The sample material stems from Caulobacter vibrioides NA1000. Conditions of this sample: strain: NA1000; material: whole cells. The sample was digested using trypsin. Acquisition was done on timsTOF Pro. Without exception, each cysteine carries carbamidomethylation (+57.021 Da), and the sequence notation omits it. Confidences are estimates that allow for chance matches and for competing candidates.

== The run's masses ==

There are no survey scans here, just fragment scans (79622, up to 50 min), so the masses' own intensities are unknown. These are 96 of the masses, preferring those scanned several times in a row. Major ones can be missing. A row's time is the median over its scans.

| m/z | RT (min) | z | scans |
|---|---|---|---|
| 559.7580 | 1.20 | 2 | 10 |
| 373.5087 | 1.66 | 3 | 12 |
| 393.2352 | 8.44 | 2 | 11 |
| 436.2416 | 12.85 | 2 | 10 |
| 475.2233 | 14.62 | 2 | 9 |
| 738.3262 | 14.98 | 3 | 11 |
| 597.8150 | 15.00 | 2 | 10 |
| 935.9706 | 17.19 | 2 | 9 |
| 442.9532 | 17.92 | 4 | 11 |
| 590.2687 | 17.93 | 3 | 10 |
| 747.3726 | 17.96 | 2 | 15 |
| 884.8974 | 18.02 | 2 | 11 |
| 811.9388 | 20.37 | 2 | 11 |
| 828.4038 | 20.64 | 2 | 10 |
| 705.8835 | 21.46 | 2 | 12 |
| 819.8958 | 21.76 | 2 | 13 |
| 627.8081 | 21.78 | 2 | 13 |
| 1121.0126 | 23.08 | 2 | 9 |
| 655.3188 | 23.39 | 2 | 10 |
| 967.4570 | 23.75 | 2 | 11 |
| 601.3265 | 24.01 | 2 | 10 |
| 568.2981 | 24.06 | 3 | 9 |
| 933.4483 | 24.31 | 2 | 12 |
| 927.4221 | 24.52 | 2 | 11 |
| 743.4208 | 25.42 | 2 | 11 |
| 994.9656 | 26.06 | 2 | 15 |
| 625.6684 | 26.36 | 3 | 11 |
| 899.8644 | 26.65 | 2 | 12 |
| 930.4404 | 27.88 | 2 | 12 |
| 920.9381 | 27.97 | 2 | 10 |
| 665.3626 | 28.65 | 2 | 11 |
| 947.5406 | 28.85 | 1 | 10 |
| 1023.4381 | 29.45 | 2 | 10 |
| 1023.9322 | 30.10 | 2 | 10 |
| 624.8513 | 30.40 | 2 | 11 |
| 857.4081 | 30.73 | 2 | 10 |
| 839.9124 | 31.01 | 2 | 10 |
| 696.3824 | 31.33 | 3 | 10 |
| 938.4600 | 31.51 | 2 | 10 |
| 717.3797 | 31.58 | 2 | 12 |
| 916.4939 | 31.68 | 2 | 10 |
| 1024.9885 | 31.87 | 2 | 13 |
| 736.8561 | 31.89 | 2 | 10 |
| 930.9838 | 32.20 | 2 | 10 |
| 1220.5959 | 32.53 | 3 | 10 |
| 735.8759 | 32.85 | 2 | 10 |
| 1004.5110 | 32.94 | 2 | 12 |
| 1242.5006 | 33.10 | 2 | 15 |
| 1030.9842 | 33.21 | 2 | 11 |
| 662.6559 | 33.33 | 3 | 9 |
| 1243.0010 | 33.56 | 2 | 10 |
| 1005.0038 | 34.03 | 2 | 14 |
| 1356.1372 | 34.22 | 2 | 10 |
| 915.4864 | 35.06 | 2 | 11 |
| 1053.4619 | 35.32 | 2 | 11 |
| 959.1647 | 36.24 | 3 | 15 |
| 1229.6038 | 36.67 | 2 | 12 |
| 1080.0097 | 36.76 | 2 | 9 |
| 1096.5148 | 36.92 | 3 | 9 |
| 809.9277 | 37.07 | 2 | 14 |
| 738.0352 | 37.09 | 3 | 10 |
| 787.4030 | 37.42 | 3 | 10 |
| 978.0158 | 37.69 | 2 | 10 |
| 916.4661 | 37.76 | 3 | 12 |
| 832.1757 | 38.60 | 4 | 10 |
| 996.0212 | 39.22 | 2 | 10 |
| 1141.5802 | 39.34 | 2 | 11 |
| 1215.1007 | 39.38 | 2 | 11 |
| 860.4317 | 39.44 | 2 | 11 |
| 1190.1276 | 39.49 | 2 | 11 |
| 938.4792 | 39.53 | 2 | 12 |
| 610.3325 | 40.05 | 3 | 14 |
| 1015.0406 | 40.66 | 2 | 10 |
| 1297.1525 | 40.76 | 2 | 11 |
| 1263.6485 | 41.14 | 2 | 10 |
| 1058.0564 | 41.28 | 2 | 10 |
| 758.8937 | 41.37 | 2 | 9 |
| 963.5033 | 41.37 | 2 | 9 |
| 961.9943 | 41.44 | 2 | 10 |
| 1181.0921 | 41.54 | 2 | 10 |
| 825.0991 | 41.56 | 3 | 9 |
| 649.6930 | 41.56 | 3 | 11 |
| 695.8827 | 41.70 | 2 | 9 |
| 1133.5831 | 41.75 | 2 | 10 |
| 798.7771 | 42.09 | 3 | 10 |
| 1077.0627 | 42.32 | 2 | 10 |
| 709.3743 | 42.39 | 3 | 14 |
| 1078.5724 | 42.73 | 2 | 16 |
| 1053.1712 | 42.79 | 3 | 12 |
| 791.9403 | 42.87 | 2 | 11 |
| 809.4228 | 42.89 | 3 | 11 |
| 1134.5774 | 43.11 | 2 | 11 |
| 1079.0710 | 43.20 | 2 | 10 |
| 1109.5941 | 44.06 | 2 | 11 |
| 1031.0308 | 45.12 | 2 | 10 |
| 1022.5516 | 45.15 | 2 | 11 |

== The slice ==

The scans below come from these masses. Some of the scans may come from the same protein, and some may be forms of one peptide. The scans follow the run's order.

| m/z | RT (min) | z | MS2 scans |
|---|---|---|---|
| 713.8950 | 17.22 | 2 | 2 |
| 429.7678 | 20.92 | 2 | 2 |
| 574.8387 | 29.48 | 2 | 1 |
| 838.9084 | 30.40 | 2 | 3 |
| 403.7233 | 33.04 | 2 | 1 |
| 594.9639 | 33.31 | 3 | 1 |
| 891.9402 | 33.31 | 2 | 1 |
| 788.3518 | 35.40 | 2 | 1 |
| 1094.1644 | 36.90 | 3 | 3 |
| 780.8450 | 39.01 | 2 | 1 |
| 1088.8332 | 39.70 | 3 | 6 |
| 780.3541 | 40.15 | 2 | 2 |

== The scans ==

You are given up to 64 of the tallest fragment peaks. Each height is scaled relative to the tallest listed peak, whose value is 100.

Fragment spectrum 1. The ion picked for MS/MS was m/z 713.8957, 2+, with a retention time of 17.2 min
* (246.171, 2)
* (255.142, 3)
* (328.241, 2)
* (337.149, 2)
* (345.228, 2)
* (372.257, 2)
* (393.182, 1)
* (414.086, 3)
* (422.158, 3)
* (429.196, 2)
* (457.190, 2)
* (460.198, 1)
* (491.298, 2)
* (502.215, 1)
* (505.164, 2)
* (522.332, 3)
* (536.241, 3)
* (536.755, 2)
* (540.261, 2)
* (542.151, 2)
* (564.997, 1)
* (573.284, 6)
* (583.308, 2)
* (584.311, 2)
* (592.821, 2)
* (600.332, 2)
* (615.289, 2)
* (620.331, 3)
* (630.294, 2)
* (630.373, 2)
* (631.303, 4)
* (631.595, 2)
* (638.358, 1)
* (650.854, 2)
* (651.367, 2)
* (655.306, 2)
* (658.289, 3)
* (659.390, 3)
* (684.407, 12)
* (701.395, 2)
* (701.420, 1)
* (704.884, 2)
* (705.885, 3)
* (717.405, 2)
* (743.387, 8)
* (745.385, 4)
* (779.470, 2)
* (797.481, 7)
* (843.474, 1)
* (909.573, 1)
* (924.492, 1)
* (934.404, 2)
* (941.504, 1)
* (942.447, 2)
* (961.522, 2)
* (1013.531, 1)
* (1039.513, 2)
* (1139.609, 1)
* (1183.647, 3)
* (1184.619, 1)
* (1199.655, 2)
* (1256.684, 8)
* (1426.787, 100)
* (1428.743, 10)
Ranked matches:
* GIGGGCKLPTNKPK | 99%
Source protein: Uncharacterized protein (CCNA_00398, A0A0H3C6R0)
Annotated peaks: 372.26 y3 | 502.22 b6 | 583.31 b12-H2O++ | 600.33 y11++ | 620.33 y12-NH3++ | 630.29 b7 | 684.41 y6 | 704.88 parent-H2O++ | 743.39 b8 | 779.47 y7-H2O | 797.48 y7 | 941.50 b10 | 1183.65 b12 | 1199.66 y11 | 1256.68 y12 | 1426.79 parent

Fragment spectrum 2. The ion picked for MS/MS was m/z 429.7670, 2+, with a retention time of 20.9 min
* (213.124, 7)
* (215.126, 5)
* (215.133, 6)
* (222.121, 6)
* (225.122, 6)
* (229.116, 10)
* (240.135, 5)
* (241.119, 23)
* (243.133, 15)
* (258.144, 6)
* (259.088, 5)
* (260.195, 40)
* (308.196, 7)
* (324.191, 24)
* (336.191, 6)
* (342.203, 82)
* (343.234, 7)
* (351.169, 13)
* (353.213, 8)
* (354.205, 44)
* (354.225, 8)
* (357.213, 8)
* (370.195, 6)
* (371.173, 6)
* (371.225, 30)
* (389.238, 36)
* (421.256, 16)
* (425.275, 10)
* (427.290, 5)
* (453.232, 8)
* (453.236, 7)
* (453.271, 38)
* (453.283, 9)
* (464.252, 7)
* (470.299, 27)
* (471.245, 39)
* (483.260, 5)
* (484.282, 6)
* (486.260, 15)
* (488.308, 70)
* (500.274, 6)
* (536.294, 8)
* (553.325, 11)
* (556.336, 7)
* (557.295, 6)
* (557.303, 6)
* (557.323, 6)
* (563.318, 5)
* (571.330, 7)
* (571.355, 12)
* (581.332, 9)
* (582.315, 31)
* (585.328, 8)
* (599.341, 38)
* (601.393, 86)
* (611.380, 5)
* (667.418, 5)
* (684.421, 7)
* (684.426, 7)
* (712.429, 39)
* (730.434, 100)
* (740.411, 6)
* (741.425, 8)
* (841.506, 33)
Ranked matches:
* KEIVELK | 99%
Source protein: Uncharacterized protein (CCNA_00398, A0A0H3C6R0)
Annotated peaks: 225.12 EI-H2O internal | 229.12 VE internal | 240.14 b2-H2O | 241.12 b2-NH3 | 243.13 EI internal | 258.14 b2 | 260.20 y2 | 324.19 EIV-H2O internal | 342.20 EIV internal | 343.23 a3 | 353.21 b3-H2O | 354.21 b3-NH3 | 357.21 y6-NH3++ | 371.23 b3 | 389.24 y3 | 421.26 parent-NH3++ | 453.27 b4-NH3 | 470.30 b4 | 471.25 EIVE internal | 488.31 y4 | 581.33 b5-H2O | 582.32 b5-NH3 | 599.34 b5 | 601.39 y5 | 684.43 a6 | 712.43 b6 | 730.43 y6

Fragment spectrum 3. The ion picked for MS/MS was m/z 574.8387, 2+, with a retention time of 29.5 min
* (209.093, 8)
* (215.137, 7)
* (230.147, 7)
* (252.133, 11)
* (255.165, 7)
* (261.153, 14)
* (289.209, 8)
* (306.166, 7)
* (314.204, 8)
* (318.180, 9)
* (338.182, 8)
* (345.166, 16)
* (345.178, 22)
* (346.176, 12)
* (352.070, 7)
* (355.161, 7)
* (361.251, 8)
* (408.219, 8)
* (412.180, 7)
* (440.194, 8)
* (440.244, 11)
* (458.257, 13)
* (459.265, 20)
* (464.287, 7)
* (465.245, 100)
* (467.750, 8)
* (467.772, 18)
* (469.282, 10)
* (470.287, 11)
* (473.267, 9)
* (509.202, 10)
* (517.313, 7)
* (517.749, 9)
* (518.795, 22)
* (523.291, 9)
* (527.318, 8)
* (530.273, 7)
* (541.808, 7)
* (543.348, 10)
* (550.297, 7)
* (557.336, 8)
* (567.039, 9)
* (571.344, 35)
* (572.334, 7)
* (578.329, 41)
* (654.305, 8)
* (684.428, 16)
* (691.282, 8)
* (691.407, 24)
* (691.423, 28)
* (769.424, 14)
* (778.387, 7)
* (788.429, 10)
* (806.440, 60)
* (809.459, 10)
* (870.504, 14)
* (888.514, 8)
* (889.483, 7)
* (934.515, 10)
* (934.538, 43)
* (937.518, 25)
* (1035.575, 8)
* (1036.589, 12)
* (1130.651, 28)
Ranked matches:
* LTKDLIGFNK | 99%
Source protein: Uncharacterized protein (CCNA_00398, A0A0H3C6R0)
Annotated peaks: 215.14 b2 | 230.15 TK internal | 261.15 y2 | 318.18 IGF internal | 345.18 TKD internal | 408.22 y3 | 440.24 b4-H2O | 458.26 b4 | 459.27 y8-NH3++ | 465.25 y4 | 467.77 y8++ | 543.35 a5 | 571.34 b5 | 578.33 y5 | 684.43 b6 | 691.41 y6 | 788.43 y7-H2O | 806.44 y7 | 870.50 b8-H2O | 888.51 b8 | 934.54 y8 | 1035.58 y9

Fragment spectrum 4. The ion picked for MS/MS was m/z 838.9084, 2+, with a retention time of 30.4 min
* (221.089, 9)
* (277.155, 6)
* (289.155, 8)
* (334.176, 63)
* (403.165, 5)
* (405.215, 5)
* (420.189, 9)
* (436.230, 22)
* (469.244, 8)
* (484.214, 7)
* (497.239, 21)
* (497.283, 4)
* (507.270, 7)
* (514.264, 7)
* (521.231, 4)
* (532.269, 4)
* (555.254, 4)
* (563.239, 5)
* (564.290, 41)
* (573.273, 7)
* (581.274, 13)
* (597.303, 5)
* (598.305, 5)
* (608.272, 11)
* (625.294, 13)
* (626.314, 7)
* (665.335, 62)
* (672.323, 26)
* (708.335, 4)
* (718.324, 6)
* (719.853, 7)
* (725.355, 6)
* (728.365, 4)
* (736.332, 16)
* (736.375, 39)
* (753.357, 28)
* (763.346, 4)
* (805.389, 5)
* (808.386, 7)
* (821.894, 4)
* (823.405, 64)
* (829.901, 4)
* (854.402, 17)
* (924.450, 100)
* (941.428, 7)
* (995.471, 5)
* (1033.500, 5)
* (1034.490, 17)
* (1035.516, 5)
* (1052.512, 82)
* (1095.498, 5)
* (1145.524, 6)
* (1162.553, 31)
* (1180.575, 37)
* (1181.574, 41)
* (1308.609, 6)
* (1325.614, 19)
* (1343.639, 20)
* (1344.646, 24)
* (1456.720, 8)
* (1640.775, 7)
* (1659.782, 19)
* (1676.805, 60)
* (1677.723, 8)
Ranked matches:
* GYIYQQTSATGAFNR | 99%
Source protein: Uncharacterized protein (CCNA_00398, A0A0H3C6R0)
Annotated peaks: 221.09 b2 | 277.16 YI internal | 334.18 b3 | 405.22 IYQ internal | 420.19 YQQ internal | 436.23 y3 | 469.24 a4 | 497.24 b4 | 507.27 y4 | 564.29 y5 | 597.30 a5 | 608.27 b5-NH3 | 625.29 b5 | 665.34 y6 | 672.32 y12++ | 719.85 y13-H2O++ | 736.33 b6-NH3 | 736.38 y7 | 753.36 b6 | 805.39 y8-H2O | 823.41 y8 | 829.90 parent-H2O++ | 854.40 b7 | 924.45 y9 | 941.43 b8 | 1034.49 y10-H2O | 1052.51 y10 | 1095.50 b10-H2O | 1162.55 y11-H2O | 1180.58 y11 | 1181.57 y11 isotope | 1325.61 y12-H2O | 1343.64 y12 | 1344.65 y12 isotope | 1456.72 y13 | 1676.81 parent

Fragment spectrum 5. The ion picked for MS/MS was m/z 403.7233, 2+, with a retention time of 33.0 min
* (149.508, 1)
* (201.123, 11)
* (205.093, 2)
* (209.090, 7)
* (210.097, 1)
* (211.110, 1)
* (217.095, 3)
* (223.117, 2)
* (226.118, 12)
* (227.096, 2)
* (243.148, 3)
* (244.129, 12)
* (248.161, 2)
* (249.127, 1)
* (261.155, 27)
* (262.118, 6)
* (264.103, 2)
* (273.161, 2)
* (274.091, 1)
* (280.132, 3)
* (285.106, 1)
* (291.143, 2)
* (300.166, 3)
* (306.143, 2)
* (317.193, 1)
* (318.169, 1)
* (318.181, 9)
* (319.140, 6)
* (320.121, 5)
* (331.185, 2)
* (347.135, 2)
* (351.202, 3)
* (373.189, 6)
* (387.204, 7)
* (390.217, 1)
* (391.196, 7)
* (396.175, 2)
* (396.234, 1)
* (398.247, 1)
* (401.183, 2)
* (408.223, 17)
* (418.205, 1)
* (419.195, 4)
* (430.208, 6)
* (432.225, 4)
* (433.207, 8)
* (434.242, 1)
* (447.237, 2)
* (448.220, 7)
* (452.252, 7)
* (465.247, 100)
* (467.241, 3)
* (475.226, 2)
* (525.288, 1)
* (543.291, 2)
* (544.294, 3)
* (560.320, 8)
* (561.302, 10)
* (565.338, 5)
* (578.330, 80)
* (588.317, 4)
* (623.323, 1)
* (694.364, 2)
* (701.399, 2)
Compared with scan 3, this peptide measures about 342.23 Da lighter. The peaks in common include scan 3's y2, y3, y4 and y5.
Ranked matches:
* DLIGFNK | 99%
Source protein: Uncharacterized protein (CCNA_00398, A0A0H3C6R0)
Annotated peaks: 201.12 a2 | 211.11 b2-H2O | 244.13 y2-NH3 | 261.16 y2 | 262.12 FN internal | 318.18 IGF internal | 319.14 GFN internal | 390.22 y3-H2O | 391.20 y3-NH3 | 408.22 y3 | 432.23 IGFN internal | 447.24 y4-H2O | 448.22 y4-NH3 | 465.25 y4 | 561.30 y5-NH3 | 578.33 y5

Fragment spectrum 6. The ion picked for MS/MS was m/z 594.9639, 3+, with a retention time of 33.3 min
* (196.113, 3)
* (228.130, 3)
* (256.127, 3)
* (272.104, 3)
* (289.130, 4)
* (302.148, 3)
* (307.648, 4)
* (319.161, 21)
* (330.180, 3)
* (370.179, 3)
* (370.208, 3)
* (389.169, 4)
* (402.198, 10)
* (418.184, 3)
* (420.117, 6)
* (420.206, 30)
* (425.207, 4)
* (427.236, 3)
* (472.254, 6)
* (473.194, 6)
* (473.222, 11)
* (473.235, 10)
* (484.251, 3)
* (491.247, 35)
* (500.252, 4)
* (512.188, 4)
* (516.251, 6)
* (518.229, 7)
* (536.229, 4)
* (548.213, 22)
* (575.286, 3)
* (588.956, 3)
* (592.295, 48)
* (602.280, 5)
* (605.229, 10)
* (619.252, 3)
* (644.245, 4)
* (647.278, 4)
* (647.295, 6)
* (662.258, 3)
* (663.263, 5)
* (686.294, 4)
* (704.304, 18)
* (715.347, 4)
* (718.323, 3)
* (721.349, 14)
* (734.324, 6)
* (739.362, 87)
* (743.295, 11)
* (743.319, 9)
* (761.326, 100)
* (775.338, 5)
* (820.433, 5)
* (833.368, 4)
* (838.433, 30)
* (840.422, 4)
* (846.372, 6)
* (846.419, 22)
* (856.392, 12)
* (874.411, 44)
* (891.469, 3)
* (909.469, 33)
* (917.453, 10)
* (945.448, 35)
Ranked matches:
* CKGSDVGGIAVFTATDGK | 99%
Source protein: Uncharacterized protein (CCNA_00398, A0A0H3C6R0)
Annotated peaks: 272.10 b2-NH3 | 289.13 b2 | 319.16 y3 | 389.17 TATD internal | 402.20 y4-H2O | 420.21 y4 | 473.22 b10++ | 473.24 y5-H2O | 491.25 y5 | 548.21 b5 | 588.96 parent-H2O+++ | 592.30 y6 | 647.28 b6 | 686.29 b7-H2O | 704.30 b7 | 721.35 y7-H2O | 739.36 y7 | 743.32 b8-H2O | 761.33 b8 | 838.43 y8 | 846.42 a9 | 856.39 b9-H2O | 874.41 b9 | 909.47 y9 | 917.45 a10 | 945.45 b10

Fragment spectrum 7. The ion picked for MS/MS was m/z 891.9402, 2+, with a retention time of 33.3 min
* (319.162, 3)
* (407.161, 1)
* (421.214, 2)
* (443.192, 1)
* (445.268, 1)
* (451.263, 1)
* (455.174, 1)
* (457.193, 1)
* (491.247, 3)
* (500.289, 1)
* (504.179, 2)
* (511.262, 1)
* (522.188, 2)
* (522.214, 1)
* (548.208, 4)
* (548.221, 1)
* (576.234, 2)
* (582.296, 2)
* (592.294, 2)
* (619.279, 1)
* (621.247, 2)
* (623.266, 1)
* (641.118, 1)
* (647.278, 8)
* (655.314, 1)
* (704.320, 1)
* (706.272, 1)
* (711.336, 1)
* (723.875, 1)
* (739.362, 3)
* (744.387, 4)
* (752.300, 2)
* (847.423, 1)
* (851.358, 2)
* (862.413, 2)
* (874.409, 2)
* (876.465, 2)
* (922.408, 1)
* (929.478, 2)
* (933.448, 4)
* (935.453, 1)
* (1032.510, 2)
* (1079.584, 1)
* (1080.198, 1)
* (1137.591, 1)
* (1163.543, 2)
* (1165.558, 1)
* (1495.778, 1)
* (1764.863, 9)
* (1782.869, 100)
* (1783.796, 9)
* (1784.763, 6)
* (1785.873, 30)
The same neutral mass as scan 6, in a different charge state and at about the same time. Recurring here: scan 6's b5, b6, b9, y3, y5, y6 and y7.
Ranked matches:
* CKGSDVGGIAVFTATDGK | 90%
Source protein: Uncharacterized protein (CCNA_00398, A0A0H3C6R0)
Annotated peaks: 319.16 y3 | 491.25 y5 | 548.21 b5 | 592.29 y6 | 647.28 b6 | 739.36 y7 | 874.41 b9 | 1079.58 y11 | 1782.87 parent
Another precursor seems to contribute: YGDADVMVAGGAEAAVCK, 2+, precursor 892.40. Ions: 851.36 b8 | 862.41 y9 | 933.45 y10 | 1032.51 y11

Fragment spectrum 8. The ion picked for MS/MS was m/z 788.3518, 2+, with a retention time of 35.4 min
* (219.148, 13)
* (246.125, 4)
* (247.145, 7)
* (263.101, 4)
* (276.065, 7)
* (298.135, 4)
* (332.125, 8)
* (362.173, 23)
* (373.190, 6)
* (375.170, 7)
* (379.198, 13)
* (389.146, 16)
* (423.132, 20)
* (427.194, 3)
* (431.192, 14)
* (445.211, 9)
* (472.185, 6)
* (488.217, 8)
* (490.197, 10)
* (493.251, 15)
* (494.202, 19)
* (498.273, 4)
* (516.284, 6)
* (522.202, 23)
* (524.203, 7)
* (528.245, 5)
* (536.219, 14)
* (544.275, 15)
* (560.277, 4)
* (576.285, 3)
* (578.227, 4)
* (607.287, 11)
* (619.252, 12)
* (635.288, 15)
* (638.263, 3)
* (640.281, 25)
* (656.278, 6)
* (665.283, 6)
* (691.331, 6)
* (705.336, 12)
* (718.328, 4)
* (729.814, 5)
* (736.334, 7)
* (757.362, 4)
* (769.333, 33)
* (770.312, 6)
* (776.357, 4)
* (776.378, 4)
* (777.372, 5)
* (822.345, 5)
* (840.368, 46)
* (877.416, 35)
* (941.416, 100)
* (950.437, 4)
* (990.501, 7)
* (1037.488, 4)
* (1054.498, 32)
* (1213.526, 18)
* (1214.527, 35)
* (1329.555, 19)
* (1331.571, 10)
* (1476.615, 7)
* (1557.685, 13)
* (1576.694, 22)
Ranked matches:
* VFDCLTAEM(ox)NGFR | 95%
* VFDCLTAEMNGYR | 5%
Source protein: Uncharacterized protein (CCNA_00398, A0A0H3C6R0)
Annotated peaks for the leading candidate: 219.15 a2 | 247.15 b2 | 263.10 FD internal | 276.07 DC internal | 362.17 b3 | 375.17 CLT internal | 423.13 FDC internal | 490.20 DCLT internal | 493.25 y4 | 522.20 b4 | 536.22 FDCL internal | 607.29 a5 | 635.29 b5 | 640.28 y5 | 656.28 y11-H2O++ | 665.28 y11++ | 705.34 y6-CH4SO | 718.33 b6-H2O | 729.81 y12-H2O++ | 736.33 b6 | 769.33 y6 | 840.37 y7 | 877.42 y8-CH4SO | 941.42 y8 | 990.50 y9-CH4SO | 1054.50 y9 | 1214.53 y10 | 1329.56 y11 | 1476.62 y12

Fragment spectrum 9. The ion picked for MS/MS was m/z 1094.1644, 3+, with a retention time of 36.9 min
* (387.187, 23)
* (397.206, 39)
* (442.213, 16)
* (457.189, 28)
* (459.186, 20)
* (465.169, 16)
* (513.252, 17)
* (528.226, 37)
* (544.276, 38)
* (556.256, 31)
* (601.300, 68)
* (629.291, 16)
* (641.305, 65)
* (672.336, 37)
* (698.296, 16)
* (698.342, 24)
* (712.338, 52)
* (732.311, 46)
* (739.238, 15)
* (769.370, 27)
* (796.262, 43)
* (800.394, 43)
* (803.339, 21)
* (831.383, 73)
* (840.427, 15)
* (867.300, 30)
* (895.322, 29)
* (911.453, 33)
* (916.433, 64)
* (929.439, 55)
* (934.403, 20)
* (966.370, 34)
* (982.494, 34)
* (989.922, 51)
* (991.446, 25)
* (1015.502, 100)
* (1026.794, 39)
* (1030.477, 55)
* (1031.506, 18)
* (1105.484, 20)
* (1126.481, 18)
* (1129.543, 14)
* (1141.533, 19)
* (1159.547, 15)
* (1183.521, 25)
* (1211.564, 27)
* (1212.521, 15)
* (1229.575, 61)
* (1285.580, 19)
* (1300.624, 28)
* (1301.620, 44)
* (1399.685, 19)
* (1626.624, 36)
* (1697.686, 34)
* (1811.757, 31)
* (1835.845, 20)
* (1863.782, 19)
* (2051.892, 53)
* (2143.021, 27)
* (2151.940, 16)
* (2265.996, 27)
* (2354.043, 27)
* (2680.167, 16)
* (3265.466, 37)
Ranked matches:
* AIPCAQAGFVGGGCTM(ox)TDAVAAQTEQAGFYSK | 99%
Source protein: Uncharacterized protein (CCNA_00398, A0A0H3C6R0)
Annotated peaks: 387.19 TDAV internal | 397.21 y3 | 442.21 b4 | 457.19 PCAQ internal | 513.25 b5 | 528.23 PCAQA internal | 544.28 y4 | 601.30 y5 | 641.31 b6 | 672.34 y6 | 712.34 b7 | 769.37 b8 | 800.39 y7 | 916.43 b9 | 929.44 y8 | 1015.50 b10 | 1030.48 y9 | 1129.54 b12 | 1141.53 y10-NH3 | 1211.56 y11-H2O | 1229.58 y11 | 1300.62 y12 | 1399.69 y13 | 1863.78 b19-H2O | 2051.89 b21 | 2151.94 y20 | 2266.00 y22 | 2680.17 b27

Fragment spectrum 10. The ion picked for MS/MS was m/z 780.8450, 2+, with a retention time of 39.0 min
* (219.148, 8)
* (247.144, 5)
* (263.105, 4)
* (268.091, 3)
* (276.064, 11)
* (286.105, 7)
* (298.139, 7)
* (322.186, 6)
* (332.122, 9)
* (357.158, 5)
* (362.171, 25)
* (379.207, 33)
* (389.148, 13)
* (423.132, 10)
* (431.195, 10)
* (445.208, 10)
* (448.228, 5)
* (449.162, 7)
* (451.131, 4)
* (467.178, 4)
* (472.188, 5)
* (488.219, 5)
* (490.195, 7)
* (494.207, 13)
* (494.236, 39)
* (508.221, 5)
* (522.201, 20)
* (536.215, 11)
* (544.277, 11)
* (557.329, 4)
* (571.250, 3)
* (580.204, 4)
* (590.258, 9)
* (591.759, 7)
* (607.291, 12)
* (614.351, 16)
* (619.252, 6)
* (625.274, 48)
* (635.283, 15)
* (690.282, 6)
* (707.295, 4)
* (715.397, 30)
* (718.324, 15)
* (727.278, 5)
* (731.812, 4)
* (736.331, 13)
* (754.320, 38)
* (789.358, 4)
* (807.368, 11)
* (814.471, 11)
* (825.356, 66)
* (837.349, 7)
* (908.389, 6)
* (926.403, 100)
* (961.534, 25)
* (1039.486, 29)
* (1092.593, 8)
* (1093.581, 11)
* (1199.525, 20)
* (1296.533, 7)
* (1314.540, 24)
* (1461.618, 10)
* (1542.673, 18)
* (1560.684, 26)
Compared with scan 8, the neutral mass is about 15.01 Da lighter. Recurring here: scan 8's b2, b3, b4, b5 and b6. Moved by the same mass: scan 8's y5 to 625.27, y6 to 754.32, y7 to 825.36, y8 to 926.40, y9 to 1039.49.
Ranked matches:
* VFDCLTAEMN(deam)GFR | 99%
Source protein: Uncharacterized protein (CCNA_00398, A0A0H3C6R0)
Annotated peaks: 219.15 a2 | 247.14 b2 | 263.11 FD internal | 276.06 DC internal | 322.19 y2 | 362.17 b3 | 379.21 y3 | 389.15 DCL internal | 423.13 FDC internal | 490.20 DCLT internal | 494.21 a4 | 494.24 y4 | 522.20 b4 | 536.22 FDCL internal | 607.29 a5 | 625.27 y5 | 635.28 b5 | 718.32 b6-H2O | 736.33 b6 | 754.32 y6 | 789.36 b7-H2O | 807.37 b7 | 825.36 y7 | 908.39 y8-H2O | 926.40 y8 | 1039.49 y9 | 1199.53 y10 | 1296.53 y11-H2O | 1314.54 y11 | 1461.62 y12 | 1560.68 parent

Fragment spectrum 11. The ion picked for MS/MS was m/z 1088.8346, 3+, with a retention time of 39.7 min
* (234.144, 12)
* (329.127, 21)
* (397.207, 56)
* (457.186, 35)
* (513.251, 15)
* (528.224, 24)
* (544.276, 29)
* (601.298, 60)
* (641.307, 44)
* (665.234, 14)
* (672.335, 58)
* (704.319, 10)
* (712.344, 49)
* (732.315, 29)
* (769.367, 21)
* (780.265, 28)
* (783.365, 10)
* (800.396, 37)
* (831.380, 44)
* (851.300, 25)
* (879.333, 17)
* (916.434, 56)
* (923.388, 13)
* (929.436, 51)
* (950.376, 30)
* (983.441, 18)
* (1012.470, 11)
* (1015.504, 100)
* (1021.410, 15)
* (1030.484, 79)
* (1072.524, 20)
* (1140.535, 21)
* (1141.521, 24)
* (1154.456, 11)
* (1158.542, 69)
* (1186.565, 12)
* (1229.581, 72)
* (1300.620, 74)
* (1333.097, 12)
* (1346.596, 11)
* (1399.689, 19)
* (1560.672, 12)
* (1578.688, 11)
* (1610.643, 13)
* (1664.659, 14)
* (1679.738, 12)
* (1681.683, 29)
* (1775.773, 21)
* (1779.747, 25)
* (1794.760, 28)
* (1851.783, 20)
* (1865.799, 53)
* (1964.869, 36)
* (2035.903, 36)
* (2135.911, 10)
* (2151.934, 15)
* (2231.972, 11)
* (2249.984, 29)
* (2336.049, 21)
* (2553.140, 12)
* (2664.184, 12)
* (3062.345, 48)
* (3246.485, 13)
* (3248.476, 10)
Against scan 9, the neutral mass is about 15.99 Da lighter. Recurring here: scan 9's y5, y6, y7, y8, y9, y11, y12 and y13. Moved by the same mass: scan 9's b21 to 2035.90, b27 to 2664.18, y22 to 2249.98.
Ranked matches:
* AIPCAQAGFVGGGCTMTDAVAAQTEQAGFYSK | 99%
Source protein: Uncharacterized protein (CCNA_00398, A0A0H3C6R0)
Annotated peaks: 234.14 y2 | 329.13 PCA internal | 397.21 y3 | 457.19 PCAQ internal | 513.25 b5 | 528.22 PCAQA internal | 544.28 y4 | 601.30 y5 | 641.31 b6 | 672.34 y6 | 712.34 b7 | 769.37 b8 | 783.37 y7-NH3 | 800.40 y7 | 916.43 b9 | 929.44 y8 | 1012.47 y9-H2O | 1015.50 b10 | 1030.48 y9 | 1072.52 b11 | 1140.54 y10-H2O | 1141.52 y10-NH3 | 1158.54 y10 | 1186.57 b13 | 1229.58 y11 | 1300.62 y12 | 1346.60 b14 | 1399.69 y13 | 1560.67 b16-H2O | 1578.69 b16 | 1679.74 b17 | 1794.76 b18 | 1865.80 b19 | 1964.87 b20 | 2035.90 b21 | 2231.97 y22-H2O | 2249.98 y22 | 2336.05 b24 | 2553.14 y25 | 2664.18 b27 | 3062.35 y30-H2O

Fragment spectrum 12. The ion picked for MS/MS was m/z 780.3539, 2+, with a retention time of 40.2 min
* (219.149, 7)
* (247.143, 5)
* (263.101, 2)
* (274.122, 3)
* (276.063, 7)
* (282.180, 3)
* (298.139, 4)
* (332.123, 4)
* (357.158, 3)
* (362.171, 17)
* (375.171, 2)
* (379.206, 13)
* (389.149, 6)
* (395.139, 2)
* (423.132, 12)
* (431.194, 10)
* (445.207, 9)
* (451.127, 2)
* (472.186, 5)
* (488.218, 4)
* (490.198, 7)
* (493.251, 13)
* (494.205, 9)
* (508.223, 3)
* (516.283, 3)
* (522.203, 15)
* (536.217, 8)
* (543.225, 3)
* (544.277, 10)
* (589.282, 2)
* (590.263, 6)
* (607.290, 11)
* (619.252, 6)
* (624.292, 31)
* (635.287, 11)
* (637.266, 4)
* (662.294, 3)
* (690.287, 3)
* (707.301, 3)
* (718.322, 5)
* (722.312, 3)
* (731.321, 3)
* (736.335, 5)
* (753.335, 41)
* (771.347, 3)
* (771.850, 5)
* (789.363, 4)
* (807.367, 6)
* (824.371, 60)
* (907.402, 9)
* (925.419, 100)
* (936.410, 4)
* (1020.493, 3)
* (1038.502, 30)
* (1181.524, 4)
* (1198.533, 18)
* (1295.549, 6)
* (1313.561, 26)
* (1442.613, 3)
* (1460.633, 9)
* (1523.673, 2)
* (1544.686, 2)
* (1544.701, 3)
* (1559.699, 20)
Compared with scan 10, the neutral mass is about 0.98 Da lighter. The peaks in common include scan 10's b2, b3, b4, b5, b6, b7 and y3. Moved by the same mass: that scan's y4 to 493.25, y5 to 624.29, y6 to 753.34, y7 to 824.37, y8 to 925.42.
Ranked matches:
* VFDCLTAEMNGFR | 99%
Source protein: Uncharacterized protein (CCNA_00398, A0A0H3C6R0)
Annotated peaks: 219.15 a2 | 247.14 b2 | 263.10 FD internal | 274.12 CL internal | 276.06 DC internal | 357.16 CLT-H2O internal | 362.17 b3 | 375.17 CLT internal | 379.21 y3 | 389.15 DCL internal | 423.13 FDC internal | 490.20 DCLT internal | 493.25 y4 | 494.21 a4 | 522.20 b4 | 536.22 FDCL internal | 607.29 a5 | 624.29 y5 | 635.29 b5 | 718.32 b6-H2O | 722.31 y12-NH3++ | 736.34 b6 | 753.34 y6 | 771.35 parent-H2O++ | 771.85 parent-H2O++ isotope | 789.36 b7-H2O | 807.37 b7 | 824.37 y7 | 907.40 y8-H2O | 925.42 y8 | 936.41 b8 | 1020.49 y9-H2O | 1038.50 y9 | 1198.53 y10 | 1295.55 y11-H2O | 1313.56 y11 | 1442.61 y12-H2O | 1460.63 y12 | 1559.70 parent

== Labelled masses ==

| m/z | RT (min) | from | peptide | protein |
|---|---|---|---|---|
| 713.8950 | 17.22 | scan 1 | GIGGGCKLPTNKPK | Uncharacterized protein (A0A0H3C6R0) |
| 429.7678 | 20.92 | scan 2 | KEIVELK | Uncharacterized protein (A0A0H3C6R0) |
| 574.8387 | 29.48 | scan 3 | LTKDLIGFNK | Uncharacterized protein (A0A0H3C6R0) |
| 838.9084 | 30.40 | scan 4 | GYIYQQTSATGAFNR | Uncharacterized protein (A0A0H3C6R0) |
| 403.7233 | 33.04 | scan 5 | DLIGFNK | Uncharacterized protein (A0A0H3C6R0) |
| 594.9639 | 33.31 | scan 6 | CKGSDVGGIAVFTATDGK | Uncharacterized protein (A0A0H3C6R0) |
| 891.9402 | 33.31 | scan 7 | CKGSDVGGIAVFTATDGK | Uncharacterized protein (A0A0H3C6R0) |
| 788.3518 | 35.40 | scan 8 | VFDCLTAEM(ox)NGFR | Uncharacterized protein (A0A0H3C6R0) |
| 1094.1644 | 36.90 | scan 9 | AIPCAQAGFVGGGCTM(ox)TDAVAAQTEQAGFYSK | Uncharacterized protein (A0A0H3C6R0) |
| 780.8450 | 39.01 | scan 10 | VFDCLTAEMN(deam)GFR | Uncharacterized protein (A0A0H3C6R0) |
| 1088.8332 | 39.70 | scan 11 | AIPCAQAGFVGGGCTMTDAVAAQTEQAGFYSK | Uncharacterized protein (A0A0H3C6R0) |
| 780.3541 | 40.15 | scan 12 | VFDCLTAEMNGFR | Uncharacterized protein (A0A0H3C6R0) |

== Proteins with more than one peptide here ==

- Scans 1, 2, 3, 4, 5, 6, 7, 8, 9, 10, 11 and 12: 8 peptides of Uncharacterized protein (CCNA_00398, A0A0H3C6R0). These scans cover residues 254-300, 324-361, 374-383 and 438-451 of its 452 residues.